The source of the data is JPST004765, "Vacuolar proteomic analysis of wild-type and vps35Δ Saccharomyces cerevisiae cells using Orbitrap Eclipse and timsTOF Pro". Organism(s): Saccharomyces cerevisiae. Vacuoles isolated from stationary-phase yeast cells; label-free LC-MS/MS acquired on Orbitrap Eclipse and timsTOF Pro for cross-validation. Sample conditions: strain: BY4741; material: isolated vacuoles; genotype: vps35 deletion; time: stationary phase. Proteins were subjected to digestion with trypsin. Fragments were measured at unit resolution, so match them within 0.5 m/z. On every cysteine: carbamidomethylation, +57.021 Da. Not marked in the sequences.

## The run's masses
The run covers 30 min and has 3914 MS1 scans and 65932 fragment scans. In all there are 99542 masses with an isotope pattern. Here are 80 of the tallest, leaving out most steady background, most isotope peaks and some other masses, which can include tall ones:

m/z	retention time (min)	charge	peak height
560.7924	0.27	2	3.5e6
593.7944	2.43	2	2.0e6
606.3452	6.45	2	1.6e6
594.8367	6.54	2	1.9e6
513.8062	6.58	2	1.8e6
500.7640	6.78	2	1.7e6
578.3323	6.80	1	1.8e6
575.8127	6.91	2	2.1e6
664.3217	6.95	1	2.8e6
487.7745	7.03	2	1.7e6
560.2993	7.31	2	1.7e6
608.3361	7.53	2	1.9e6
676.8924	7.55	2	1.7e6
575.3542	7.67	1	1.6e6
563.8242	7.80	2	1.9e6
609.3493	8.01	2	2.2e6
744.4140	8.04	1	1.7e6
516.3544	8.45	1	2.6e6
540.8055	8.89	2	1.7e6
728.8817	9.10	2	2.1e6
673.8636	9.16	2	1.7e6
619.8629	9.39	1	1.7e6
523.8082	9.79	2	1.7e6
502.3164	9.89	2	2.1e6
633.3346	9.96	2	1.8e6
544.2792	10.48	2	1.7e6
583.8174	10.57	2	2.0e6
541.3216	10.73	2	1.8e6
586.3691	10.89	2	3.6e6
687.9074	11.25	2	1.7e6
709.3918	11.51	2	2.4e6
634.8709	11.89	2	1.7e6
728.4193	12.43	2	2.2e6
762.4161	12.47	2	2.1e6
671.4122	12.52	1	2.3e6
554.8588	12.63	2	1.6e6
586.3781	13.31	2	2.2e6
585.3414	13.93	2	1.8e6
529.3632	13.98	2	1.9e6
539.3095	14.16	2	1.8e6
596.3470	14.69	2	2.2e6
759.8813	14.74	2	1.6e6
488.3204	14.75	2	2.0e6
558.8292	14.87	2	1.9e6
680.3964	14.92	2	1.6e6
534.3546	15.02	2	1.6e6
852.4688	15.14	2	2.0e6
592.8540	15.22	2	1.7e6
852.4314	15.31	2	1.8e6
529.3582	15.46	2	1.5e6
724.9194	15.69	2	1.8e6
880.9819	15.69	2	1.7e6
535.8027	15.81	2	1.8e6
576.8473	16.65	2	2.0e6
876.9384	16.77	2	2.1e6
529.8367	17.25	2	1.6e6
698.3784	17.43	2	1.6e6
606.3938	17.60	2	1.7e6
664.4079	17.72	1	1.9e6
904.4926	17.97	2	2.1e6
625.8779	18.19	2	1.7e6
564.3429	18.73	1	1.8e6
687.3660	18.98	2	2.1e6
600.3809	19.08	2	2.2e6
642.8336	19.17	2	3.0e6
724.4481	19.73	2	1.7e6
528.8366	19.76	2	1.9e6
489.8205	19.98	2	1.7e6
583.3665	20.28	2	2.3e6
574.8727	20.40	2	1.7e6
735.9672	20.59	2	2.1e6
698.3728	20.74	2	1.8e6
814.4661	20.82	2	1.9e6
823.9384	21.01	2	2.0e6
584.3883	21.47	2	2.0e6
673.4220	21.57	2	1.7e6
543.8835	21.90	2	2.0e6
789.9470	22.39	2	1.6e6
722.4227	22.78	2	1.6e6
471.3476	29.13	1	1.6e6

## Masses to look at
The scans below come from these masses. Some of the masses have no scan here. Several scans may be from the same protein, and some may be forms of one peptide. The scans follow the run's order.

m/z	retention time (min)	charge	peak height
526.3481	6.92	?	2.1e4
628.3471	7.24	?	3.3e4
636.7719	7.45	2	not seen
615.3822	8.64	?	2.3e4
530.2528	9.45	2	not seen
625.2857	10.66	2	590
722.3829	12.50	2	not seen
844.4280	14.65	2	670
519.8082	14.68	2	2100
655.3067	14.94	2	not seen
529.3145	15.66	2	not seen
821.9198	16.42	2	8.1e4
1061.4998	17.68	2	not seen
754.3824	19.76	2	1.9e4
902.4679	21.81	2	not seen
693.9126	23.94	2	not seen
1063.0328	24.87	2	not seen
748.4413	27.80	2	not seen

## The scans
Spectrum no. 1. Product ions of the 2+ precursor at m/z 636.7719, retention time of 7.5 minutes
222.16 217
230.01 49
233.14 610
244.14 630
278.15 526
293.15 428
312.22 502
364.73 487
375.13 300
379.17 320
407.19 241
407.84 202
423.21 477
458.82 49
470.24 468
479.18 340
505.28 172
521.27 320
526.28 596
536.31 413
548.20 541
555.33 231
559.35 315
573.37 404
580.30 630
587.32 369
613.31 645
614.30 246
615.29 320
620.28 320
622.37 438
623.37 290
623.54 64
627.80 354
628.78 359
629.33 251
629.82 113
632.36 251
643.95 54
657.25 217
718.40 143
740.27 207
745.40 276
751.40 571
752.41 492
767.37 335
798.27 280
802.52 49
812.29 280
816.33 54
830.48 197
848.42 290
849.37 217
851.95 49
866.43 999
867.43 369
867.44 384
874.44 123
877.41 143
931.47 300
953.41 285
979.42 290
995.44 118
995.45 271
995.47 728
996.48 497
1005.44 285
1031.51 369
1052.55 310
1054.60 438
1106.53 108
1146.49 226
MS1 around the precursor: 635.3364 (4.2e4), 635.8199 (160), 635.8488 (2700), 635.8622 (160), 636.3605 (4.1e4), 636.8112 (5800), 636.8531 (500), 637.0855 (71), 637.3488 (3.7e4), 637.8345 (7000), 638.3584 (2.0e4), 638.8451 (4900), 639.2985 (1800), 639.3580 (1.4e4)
Peak labels:
y5	622.37
y6	751.40
y7	866.43
y8	995.47
b2	278.15
b3	407.19
b6	798.27
y7-H2O	848.42
b4-NH3	505.28
a3	379.17
parent-H2O(2+)	627.80
y7+i	867.43
y8+i	996.48
ID: NYEDEM[+15.9949]QVTK
Confidence in the match: 90%

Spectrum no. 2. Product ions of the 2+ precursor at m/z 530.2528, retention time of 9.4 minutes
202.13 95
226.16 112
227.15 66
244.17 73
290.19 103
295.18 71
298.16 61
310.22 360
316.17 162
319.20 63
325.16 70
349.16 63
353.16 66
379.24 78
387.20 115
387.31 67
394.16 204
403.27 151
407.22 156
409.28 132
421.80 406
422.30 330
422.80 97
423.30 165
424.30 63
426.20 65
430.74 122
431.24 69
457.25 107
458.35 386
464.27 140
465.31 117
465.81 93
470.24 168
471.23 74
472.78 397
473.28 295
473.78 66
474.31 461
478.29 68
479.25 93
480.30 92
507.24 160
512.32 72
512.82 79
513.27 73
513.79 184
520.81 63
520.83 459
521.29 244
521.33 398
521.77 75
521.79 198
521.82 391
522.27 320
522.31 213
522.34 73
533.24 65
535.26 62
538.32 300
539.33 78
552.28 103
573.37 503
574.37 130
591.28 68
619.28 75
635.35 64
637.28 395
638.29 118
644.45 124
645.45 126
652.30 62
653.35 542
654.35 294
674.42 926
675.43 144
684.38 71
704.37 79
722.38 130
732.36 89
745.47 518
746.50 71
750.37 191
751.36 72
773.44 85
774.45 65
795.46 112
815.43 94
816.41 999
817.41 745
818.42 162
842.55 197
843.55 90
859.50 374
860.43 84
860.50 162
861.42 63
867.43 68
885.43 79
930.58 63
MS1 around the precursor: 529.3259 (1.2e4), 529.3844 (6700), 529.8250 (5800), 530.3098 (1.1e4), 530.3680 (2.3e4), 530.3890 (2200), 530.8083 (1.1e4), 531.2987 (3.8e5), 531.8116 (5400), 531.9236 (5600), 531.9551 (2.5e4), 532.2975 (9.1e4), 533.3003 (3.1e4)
Peak labels:
y2	310.22
y3	423.30
y4	538.32
y5	653.35
y6	816.41
y7(2+)	472.78
b2	244.17
b3	407.22
b4	522.31
b5	637.28
b6	750.37
y5-H2O	635.35
b2-H2O	226.16
b5-H2O	619.28
b6-H2O	732.36
a3	379.24
a6	722.38
a7	885.43
parent-H2O(2+)	521.33
y3+i	424.30
y4+i	539.33
b5+i	638.29
y5+i	654.35
b6+i	751.36
ID: DKYDDIYK
Confidence in the match: 99%

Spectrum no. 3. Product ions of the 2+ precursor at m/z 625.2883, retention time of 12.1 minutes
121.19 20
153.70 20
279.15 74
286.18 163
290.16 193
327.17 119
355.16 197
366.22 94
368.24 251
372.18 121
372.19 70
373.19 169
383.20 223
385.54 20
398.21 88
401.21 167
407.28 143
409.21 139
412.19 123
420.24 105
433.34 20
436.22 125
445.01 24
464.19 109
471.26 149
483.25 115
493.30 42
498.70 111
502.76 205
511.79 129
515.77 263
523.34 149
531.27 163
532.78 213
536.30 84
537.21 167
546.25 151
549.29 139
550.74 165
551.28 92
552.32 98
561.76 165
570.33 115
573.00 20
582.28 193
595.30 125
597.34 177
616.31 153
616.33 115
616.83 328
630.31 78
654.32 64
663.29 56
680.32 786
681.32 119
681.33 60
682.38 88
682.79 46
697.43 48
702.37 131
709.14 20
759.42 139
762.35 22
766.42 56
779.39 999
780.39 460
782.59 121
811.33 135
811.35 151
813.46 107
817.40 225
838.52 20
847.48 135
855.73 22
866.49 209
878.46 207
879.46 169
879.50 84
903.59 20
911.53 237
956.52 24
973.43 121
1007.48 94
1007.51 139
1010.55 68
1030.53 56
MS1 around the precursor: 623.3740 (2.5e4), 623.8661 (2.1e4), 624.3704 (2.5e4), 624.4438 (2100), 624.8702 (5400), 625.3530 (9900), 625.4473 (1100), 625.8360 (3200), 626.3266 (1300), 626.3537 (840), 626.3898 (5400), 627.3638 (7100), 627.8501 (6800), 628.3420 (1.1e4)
Peak labels:
y3	420.24
y4	549.29
y5	680.32
y6	779.39
y7	878.46
y8	1007.51
y9(2+)	532.78
b4	372.18
b5	471.26
b6	570.33
y4-H2O	531.27
y5-NH3	663.29
y6-NH3	762.35
b4-NH3	355.16
b6-H2O	552.32
b8-NH3	813.46
parent-H2O(2+)	616.31
y5+i	681.32
y6+i	780.39
ID: ANGEVVMEMNR
Confidence in the match: 99%

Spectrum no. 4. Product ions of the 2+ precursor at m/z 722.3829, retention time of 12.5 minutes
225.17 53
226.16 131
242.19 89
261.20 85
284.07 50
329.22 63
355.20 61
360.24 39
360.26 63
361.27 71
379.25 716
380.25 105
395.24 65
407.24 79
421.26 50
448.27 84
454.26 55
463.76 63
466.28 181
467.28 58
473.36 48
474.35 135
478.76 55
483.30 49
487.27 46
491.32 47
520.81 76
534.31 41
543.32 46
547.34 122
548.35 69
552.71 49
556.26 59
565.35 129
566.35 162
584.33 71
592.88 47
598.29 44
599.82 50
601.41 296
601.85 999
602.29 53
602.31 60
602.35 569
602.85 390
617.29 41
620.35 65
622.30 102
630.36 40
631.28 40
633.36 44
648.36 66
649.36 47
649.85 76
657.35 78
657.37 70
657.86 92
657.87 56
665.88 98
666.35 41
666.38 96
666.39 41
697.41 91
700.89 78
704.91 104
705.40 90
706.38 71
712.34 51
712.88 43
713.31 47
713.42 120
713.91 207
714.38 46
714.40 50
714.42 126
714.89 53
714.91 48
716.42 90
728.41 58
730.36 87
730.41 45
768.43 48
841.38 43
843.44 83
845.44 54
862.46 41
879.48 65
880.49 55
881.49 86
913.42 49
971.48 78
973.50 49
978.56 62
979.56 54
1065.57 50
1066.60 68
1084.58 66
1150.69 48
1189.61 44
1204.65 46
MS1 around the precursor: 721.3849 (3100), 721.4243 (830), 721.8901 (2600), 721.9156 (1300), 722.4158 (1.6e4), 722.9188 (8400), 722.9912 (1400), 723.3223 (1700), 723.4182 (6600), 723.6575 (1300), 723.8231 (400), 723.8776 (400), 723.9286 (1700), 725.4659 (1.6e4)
Peak labels:
y2	261.20
y3	360.26
y4	473.36
y5	601.41
y6	716.42
y7	879.48
y8	978.56
y9	1065.57
y10(2+)	601.85
y11(2+)	665.88
b2	242.19
b3	379.25
b4	466.28
b5	565.35
b6	728.41
b7	843.44
b8	971.48
b9	1084.58
y5-NH3	584.33
y7-NH3	862.46
b2-NH3	225.17
b3-H2O	361.27
b4-H2O	448.27
b5-H2O	547.34
b9-H2O	1066.60
parent-H2O(2+)	713.42
b3+i	380.25
b4+i	467.28
ID: IQHSVYDQLVNK
Confidence in the match: 99%

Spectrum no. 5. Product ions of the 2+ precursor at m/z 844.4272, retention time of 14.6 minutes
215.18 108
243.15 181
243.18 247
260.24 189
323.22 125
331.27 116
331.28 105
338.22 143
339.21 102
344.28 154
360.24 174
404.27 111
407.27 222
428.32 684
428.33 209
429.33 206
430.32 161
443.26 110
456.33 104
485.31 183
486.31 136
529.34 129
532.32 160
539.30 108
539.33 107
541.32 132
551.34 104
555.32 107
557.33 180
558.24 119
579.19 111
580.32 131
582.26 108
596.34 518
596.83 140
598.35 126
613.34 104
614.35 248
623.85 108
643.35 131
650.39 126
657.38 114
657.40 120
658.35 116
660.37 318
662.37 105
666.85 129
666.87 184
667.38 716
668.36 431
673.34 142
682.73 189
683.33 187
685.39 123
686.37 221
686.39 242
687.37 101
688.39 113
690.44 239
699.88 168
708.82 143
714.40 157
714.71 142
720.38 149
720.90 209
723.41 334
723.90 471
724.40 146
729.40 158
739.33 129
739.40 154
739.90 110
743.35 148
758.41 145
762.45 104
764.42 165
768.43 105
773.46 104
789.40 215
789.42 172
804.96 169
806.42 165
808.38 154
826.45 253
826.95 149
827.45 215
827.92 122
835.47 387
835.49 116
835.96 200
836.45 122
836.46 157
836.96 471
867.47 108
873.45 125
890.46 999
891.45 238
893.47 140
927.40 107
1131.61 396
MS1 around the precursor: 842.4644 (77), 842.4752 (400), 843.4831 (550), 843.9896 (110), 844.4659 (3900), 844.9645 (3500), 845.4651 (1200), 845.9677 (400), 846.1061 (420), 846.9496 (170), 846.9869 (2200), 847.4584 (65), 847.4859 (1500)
Peak labels:
y5	660.37
y6	789.40
y7	890.46
y10	1131.61
y13(2+)	723.41
b2	243.18
b4	443.26
b5	557.33
b6	614.35
b7	685.39
y5-NH3	643.35
y7-NH3	873.45
b3-H2O	338.22
b5-H2O	539.30
b6-H2O	596.34
a2	215.18
a5	529.34
parent-H2O(2+)	835.47
y7+i	891.45
ID: ELLSNGAITEEEVQR
Confidence in the match: 99%

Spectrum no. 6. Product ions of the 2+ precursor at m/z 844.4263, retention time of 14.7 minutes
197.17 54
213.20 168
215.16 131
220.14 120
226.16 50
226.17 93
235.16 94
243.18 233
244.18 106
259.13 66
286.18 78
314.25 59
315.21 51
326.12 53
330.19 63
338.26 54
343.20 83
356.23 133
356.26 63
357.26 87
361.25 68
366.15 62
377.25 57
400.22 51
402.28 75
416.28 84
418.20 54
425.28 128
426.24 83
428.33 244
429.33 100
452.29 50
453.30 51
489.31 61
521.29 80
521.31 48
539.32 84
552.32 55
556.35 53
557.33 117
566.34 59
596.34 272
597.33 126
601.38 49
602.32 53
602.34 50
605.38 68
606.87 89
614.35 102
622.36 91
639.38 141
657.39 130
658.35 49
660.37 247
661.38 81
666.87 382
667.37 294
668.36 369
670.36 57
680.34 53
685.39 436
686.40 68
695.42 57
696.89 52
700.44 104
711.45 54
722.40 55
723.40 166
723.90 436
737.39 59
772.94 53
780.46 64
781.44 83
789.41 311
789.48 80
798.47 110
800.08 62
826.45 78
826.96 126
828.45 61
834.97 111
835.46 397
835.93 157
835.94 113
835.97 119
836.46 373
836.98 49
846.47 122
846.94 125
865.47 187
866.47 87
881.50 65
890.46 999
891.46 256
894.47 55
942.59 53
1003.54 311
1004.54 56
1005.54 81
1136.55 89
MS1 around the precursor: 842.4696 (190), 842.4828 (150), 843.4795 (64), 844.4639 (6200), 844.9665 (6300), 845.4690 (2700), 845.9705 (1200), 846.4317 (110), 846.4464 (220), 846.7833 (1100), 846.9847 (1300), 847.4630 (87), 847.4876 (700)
Same precursor as scan 5 and at about the same time. The peaks in common include scan 5's b2, b5, b6, b7, y5, y6, y7 and y13(2+).
Peak labels:
y3	402.28
y5	660.37
y6	789.41
y7	890.46
y8	1003.54
y10(2+)	566.34
y12(2+)	666.87
y13(2+)	723.40
b2	243.18
b3	356.23
b5	557.33
b6	614.35
b7	685.39
b8	798.47
y2-NH3	286.18
b3-H2O	338.26
b4-H2O	425.28
b5-H2O	539.32
b6-H2O	596.34
b7-H2O	667.37
b7-NH3	668.36
b8-H2O	780.46
b8-NH3	781.44
b9-H2O	881.50
a2	215.16
a7	657.39
parent-H2O(2+)	835.46
y5+i	661.38
b7+i	686.40
y7+i	891.46
y8+i	1004.54
ID: ELLSNGAITEEEVQR
Confidence in the match: 99%

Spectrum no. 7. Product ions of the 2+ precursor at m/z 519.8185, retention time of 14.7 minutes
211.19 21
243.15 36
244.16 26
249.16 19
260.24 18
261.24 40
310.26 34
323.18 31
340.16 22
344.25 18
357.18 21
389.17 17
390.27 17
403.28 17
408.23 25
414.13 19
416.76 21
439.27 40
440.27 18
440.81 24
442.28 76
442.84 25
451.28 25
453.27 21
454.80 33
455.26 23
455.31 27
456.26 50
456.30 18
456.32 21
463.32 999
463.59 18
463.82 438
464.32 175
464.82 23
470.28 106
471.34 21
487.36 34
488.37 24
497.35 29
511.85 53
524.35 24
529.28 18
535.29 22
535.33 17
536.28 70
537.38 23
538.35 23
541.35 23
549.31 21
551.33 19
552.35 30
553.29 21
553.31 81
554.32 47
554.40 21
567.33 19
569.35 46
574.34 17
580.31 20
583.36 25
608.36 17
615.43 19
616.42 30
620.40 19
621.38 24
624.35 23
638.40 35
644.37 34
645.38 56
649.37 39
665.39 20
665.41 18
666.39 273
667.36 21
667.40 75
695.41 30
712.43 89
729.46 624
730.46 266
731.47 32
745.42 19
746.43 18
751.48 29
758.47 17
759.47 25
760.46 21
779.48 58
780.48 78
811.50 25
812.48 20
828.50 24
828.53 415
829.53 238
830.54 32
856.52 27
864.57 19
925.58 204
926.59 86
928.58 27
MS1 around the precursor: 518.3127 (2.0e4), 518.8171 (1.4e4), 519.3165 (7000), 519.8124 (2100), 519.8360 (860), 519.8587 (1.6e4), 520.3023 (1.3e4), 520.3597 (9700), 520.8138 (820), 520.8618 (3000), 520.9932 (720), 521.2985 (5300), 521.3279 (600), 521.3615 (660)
Peak labels:
y4	487.36
y6	729.46
y7	828.53
y8	925.58
y8(2+)	463.32
b2	211.19
b3	310.26
b5	552.35
b6	666.39
b7	779.48
y2-NH3	243.15
y4-NH3	470.28
y6-NH3	712.43
y7-NH3	811.50
b5-NH3	535.29
b6-NH3	649.37
y4-NH3+i	471.34
b6+i	667.36
y6+i	730.46
y7+i	829.53
y8+i	926.59
ID: LPVNQNILK
Confidence in the match: 99%

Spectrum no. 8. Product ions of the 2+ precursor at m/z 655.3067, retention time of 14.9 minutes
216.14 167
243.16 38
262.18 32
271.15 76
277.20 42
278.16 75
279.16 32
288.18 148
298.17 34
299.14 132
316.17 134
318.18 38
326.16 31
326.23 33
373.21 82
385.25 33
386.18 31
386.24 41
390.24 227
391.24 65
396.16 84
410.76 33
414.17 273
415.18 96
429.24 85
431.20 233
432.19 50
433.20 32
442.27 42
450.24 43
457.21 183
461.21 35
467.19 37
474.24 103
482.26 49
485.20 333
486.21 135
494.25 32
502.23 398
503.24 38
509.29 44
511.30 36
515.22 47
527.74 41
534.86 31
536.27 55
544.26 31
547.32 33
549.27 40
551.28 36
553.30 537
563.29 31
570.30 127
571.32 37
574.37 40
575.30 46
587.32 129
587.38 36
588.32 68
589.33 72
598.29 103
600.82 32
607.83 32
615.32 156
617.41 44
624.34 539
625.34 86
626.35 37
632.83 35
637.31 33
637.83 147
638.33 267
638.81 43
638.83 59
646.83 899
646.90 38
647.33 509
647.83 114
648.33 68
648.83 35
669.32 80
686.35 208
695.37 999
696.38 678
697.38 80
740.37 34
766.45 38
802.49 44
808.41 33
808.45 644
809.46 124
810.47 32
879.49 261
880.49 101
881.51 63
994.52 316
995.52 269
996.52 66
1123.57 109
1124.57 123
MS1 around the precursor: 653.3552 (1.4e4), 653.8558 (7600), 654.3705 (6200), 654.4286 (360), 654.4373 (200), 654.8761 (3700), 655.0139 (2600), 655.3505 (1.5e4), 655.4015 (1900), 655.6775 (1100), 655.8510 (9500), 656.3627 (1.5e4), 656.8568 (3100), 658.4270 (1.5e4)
Peak labels:
y3	390.24
y4	553.30
y5	624.34
y6	695.37
y7	808.45
y8	879.49
y9	994.52
y10	1123.57
b2	316.17
b3	431.20
b4	502.23
b5	615.32
b6	686.35
y3-NH3	373.21
y4-NH3	536.27
b2-H2O	298.17
b2-NH3	299.14
b3-NH3	414.17
a2	288.18
a4	474.24
a5	587.32
y3+i	391.24
b3-NH3+i	415.18
b3+i	432.19
b4+i	503.24
y5+i	625.34
y7+i	809.46
y8+i	880.49
ID: WEDALAAYNEK
Confidence in the match: 99%

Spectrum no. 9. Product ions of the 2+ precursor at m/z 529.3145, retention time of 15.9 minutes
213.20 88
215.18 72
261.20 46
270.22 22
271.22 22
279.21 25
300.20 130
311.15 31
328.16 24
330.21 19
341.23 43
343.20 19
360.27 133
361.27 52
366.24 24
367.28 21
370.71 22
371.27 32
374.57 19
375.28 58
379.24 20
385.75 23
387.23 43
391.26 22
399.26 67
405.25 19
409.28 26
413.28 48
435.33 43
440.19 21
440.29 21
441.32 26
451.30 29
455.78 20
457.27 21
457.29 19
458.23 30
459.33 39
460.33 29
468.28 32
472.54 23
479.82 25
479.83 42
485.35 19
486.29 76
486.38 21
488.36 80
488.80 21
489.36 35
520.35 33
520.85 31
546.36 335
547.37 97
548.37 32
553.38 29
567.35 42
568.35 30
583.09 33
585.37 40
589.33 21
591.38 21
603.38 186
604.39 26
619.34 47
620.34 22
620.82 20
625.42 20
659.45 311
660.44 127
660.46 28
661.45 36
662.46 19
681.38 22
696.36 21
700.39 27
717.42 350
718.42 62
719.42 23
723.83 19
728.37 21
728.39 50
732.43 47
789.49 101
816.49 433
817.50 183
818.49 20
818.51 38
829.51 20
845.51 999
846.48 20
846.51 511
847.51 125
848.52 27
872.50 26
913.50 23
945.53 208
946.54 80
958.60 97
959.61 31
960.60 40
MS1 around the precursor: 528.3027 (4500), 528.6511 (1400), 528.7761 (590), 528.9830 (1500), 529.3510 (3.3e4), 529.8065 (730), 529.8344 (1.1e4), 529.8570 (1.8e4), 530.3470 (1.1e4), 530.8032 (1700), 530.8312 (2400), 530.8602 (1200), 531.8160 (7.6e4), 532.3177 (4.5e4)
Peak labels:
y3	261.20
y4	360.27
y5	459.33
y6	546.36
y7	659.45
y9	845.51
y10	958.60
b2	213.20
b3	270.22
b4	399.26
a4	371.27
y6+i	547.37
y7+i	660.44
y9+i	846.48
y10+i	959.61
ID: VLGELSVVGGK
Confidence in the match: 99%

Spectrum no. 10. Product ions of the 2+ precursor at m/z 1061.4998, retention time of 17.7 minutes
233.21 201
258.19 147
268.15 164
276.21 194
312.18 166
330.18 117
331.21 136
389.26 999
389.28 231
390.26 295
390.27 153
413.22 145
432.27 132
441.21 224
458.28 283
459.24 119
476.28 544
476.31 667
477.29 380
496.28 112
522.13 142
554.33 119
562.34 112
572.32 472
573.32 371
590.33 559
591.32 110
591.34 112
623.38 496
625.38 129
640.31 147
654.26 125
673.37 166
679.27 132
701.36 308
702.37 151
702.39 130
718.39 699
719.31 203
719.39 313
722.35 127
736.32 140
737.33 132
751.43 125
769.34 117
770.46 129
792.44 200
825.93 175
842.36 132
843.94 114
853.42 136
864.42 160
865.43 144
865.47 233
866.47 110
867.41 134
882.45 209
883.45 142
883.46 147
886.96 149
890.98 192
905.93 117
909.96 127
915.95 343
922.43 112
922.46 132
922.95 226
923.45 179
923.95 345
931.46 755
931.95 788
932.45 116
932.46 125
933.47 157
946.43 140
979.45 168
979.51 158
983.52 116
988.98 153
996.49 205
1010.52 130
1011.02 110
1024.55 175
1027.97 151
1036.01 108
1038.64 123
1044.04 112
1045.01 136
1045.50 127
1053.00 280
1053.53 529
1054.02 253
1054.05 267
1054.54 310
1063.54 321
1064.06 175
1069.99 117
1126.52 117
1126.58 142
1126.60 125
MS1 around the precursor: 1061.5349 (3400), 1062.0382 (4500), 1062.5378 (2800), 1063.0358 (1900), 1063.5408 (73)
Peak labels:
y2	276.21
y5	623.38
y6	751.43
y7	865.47
y8	979.51
y9	1126.58
y15(2+)	931.46
b5	590.33
b6	718.39
b8	996.49
y2-H2O	258.19
b5-H2O	572.32
b6-NH3	701.36
b7-NH3	864.42
a2	233.21
a5	562.34
a7	853.42
y3 or b3	389.26
b4-H2O or y4-H2O	458.28
y4 or b4	476.28
b5+i	591.32
b6-NH3+i	702.37
b6+i	719.31
y7+i	866.47
ID: FIQSNQYDFNNQFSIEK
Confidence in the match: 99%

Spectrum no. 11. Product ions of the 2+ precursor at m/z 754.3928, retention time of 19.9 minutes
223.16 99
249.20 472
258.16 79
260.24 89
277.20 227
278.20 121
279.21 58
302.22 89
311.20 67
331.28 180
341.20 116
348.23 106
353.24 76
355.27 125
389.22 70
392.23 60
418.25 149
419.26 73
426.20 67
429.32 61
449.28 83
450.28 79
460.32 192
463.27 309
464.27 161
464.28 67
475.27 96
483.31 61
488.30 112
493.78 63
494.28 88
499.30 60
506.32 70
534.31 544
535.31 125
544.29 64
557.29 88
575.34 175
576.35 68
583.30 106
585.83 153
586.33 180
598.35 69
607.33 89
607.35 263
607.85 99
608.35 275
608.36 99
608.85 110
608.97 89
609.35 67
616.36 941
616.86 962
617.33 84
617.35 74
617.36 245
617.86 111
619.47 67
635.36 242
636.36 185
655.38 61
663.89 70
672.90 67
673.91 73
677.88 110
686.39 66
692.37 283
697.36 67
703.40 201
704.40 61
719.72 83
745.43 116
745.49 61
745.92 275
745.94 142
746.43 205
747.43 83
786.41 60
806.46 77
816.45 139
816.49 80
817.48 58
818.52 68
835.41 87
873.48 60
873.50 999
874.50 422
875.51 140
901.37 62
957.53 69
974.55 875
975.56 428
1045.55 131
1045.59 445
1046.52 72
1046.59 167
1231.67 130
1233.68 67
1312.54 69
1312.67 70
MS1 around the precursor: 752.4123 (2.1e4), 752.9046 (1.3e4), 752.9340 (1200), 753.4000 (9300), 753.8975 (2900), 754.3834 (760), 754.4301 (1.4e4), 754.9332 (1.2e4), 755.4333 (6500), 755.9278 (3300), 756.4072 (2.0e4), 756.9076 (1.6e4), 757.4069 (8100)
Peak labels:
y2	260.24
y3	331.28
y4	460.32
y5	575.34
y6	703.40
y7	816.45
y8	873.50
y9	974.55
y10	1045.59
y11	1231.67
y11(2+)	616.36
y12(2+)	672.90
b2	277.20
b3	463.27
b4	534.31
b5	635.36
b6	692.37
y5-H2O	557.29
y6-NH3	686.39
y9-NH3	957.53
a2	249.20
a4	506.32
a5	607.35
parent-H2O(2+)	745.43
b4+i	535.31
y5+i	576.35
y6+i	704.40
y8+i	874.50
y9+i	975.56
y10+i	1046.52
ID: YLWATGLQDEALK
Confidence in the match: 99%

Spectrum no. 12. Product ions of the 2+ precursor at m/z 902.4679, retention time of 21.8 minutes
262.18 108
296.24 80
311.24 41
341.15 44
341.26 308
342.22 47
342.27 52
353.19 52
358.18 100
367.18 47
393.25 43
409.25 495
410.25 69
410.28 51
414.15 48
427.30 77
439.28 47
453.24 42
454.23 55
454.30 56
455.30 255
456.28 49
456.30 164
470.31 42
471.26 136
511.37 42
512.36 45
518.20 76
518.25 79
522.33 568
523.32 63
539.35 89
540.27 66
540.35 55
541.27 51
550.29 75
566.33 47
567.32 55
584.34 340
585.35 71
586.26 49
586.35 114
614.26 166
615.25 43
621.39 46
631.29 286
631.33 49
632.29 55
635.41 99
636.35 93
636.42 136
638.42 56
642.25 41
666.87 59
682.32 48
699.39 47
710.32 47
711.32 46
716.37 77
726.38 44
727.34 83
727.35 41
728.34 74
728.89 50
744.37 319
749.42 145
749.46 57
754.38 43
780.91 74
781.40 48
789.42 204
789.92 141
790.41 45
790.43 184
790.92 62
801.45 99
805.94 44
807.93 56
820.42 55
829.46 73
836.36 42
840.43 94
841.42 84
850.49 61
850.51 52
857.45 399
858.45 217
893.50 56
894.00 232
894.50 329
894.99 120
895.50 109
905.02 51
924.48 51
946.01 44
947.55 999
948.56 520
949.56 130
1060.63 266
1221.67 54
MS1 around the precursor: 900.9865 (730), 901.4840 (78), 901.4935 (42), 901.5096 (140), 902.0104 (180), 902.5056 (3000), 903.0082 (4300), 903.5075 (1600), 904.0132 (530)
Peak labels:
y2	262.18
y3	409.25
y4	522.33
y5	635.41
y6	749.42
y7	850.49
y8	947.55
y9	1060.63
y13(2+)	789.42
b3	341.26
b4	455.30
b5	584.34
b6	744.37
b7	857.45
b5-H2O	566.33
b5-NH3	567.32
b6-H2O	726.38
b6-NH3	727.34
b7-NH3	840.43
a4	427.30
a6	716.37
y3+i	410.25
b4+i	456.28
y4+i	523.32
b5+i	585.35
b7+i	858.45
y8+i	948.56
ID: LLNNECLPTNIIFDK
Confidence in the match: 99%

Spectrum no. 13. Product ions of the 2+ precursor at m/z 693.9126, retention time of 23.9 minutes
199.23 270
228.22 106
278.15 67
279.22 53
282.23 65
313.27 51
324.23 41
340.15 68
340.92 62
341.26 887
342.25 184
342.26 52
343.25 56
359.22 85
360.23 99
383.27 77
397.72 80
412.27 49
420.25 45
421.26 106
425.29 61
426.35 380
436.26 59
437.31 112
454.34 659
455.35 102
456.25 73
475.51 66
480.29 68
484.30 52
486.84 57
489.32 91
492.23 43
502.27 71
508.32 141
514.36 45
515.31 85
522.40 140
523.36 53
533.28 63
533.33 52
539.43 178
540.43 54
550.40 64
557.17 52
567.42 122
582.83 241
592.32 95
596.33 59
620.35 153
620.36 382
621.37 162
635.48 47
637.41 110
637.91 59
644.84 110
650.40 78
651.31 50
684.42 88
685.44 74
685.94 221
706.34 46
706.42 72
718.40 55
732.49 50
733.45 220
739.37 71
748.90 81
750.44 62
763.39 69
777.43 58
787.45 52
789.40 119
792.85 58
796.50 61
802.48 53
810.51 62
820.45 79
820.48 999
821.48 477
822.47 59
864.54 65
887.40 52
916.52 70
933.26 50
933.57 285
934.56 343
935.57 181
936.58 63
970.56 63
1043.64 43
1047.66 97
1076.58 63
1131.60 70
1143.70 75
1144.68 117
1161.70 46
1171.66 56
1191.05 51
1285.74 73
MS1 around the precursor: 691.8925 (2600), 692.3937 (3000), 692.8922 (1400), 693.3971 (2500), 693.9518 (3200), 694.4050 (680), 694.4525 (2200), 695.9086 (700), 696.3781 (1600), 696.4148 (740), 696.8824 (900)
Peak labels:
y4	420.25
y5	533.28
y6	620.36
y7	733.45
y8	820.48
y9	933.57
b3	341.26
b4	454.34
b5	567.42
y5-H2O	515.31
y8-H2O	802.48
y9-NH3	916.52
y11-NH3	1143.70
b3-NH3	324.23
b4-H2O	436.26
b4-NH3	437.31
b5-NH3	550.40
b7-NH3	750.44
a2	199.23
a3	313.27
a4	426.35
a5	539.43
b6-NH3 or y12(2+)	637.41
b4+i	455.35
y6+i	621.37
y8+i	821.48
ID: ILNLLSISLSGEK
Confidence in the match: 99%

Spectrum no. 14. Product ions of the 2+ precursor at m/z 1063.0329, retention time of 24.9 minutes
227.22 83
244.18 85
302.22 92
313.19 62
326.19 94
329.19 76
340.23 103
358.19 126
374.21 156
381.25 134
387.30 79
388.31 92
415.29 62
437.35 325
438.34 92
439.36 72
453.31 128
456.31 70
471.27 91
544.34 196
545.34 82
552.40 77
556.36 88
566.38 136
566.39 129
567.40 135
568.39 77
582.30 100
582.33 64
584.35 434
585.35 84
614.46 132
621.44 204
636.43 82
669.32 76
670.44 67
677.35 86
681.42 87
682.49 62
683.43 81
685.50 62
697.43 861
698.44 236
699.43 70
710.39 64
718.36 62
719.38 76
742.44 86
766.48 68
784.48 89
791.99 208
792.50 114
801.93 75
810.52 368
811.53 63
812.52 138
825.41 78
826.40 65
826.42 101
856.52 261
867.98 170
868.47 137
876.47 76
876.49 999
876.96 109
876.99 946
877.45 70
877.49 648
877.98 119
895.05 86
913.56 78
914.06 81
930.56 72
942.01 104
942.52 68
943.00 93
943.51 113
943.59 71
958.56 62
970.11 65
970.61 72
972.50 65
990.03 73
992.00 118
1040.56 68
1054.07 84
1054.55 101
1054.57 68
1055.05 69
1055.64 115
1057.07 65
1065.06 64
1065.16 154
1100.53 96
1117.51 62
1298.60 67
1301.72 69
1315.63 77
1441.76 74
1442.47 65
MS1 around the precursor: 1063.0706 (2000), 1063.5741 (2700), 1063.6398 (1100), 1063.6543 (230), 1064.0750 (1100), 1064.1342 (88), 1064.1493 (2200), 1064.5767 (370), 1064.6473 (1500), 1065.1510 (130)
Peak labels:
y3	381.25
y5	582.30
y6	710.39
y7	825.41
y9	1100.53
y11	1315.63
y15(2+)	876.49
y16(2+)	942.01
b3	374.21
b4	471.27
b5	584.35
b6	697.43
b7	810.52
y11-NH3	1298.60
b4-H2O	453.31
b5-H2O	566.38
b7-H2O	792.50
a5	556.36
parent-H2O(2+)	1054.07
b5+i	585.35
b6+i	698.44
b7+i	811.53
ID: ELMPLIINTFQDQSNSFK
Confidence in the match: 99%

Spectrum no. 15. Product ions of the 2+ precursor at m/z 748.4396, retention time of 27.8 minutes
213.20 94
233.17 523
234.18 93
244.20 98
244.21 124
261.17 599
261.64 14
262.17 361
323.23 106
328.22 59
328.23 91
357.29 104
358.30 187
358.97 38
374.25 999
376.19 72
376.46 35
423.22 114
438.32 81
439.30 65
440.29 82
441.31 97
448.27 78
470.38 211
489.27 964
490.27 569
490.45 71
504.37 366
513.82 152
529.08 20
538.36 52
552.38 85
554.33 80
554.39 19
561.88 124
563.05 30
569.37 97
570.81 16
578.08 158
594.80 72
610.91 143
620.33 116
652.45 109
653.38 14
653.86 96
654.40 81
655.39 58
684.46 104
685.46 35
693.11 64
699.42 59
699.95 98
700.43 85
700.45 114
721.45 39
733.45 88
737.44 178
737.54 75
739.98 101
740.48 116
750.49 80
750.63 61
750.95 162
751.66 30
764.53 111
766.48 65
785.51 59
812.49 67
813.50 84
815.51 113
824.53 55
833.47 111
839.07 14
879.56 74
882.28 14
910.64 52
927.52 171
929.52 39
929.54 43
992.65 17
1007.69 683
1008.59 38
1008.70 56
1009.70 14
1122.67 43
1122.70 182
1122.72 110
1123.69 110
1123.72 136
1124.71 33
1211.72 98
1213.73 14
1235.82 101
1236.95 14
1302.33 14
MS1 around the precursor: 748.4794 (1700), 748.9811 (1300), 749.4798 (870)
Peak labels:
y2	244.21
y3	357.29
y4	470.38
y5	569.37
y6	684.46
y8	910.64
y9	1007.69
y9(2+)	504.37
y10	1122.70
y10(2+)	561.88
y11	1235.82
y12(2+)	699.95
b2	261.17
b3	374.25
b4	489.27
b6	699.42
b7	812.49
b8	927.52
y5-NH3	552.38
a2	233.17
y6+i	685.46
y11+i	1236.95
ID: PYIDPILDVILPK
Confidence in the match: 99%

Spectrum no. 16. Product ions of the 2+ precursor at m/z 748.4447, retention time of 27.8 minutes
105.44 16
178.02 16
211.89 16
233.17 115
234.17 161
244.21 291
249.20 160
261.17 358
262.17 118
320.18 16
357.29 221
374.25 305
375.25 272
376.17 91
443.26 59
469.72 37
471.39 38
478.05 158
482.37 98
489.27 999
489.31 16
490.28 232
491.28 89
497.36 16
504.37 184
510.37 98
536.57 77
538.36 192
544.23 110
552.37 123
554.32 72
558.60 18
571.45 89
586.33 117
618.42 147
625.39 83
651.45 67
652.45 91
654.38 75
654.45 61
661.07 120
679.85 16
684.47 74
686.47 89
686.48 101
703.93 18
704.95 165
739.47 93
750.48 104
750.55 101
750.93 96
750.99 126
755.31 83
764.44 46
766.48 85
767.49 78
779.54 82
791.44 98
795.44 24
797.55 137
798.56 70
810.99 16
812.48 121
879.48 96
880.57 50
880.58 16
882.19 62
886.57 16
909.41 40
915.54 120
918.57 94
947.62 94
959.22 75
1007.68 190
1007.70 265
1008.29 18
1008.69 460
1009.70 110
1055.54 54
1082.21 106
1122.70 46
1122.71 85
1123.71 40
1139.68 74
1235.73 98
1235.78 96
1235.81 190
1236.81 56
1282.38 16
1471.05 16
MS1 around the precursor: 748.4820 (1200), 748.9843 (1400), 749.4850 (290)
Same precursor as scan 15 and at about the same time. Recurring here: that scan's b7, y2, y3, y6, y9, y9(2+), y10 and y11.
Peak labels:
y2	244.21
y3	357.29
y6	684.47
y7	797.55
y9	1007.70
y9(2+)	504.37
y10	1122.71
y11	1235.81
y11(2+)	618.42
b2	261.17
b3	374.25
b4	489.27
b5	586.33
b7	812.48
b10	1139.68
y5-NH3	552.37
y7-H2O	779.54
b4-H2O	471.39
b7-NH3	795.44
b8-H2O	909.41
b9-H2O	1008.69
a2	233.17
parent-H2O(2+)	739.47
y7+i	798.56
b9-H2O+i	1009.70
y10+i	1123.71
y11+i	1236.81
ID: PYIDPILDVILPK
Confidence in the match: 99%

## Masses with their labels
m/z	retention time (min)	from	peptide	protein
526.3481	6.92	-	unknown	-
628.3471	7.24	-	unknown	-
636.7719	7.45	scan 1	NYEDEM[+15.9949]QVTK	TOR2
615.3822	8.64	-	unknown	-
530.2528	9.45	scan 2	DKYDDIYK	TOR2
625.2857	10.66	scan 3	ANGEVVMEMNR	RRP3
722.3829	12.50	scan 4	IQHSVYDQLVNK	TOR2
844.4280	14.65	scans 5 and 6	ELLSNGAITEEEVQR	TOR2
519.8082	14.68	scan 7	LPVNQNILK	TOR2
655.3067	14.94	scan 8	WEDALAAYNEK	TOR2
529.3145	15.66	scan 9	VLGELSVVGGK	TOR2
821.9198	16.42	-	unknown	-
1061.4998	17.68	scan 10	FIQSNQYDFNNQFSIEK	TOR2
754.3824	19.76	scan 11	YLWATGLQDEALK	TOR2
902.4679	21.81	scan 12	LLNNECLPTNIIFDK	TOR2
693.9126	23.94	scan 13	ILNLLSISLSGEK	TOR2
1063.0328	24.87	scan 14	ELMPLIINTFQDQSNSFK	TOR2
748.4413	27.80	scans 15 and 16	PYIDPILDVILPK	TOR2

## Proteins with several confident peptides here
- Scans 1, 2, 4, 5, 6, 7, 8, 9, 10, 11, 12, 13, 14, 15 and 16: 13 peptides of Serine/threonine-protein kinase TOR2 (TOR2, P32600). These scans cover residues 346-353, 519-548, 756-768, 783-793, 801-818, 1173-1199, 1208-1226, 1411-1421, 1660-1672 and 2394-2408 of its 2474 residues.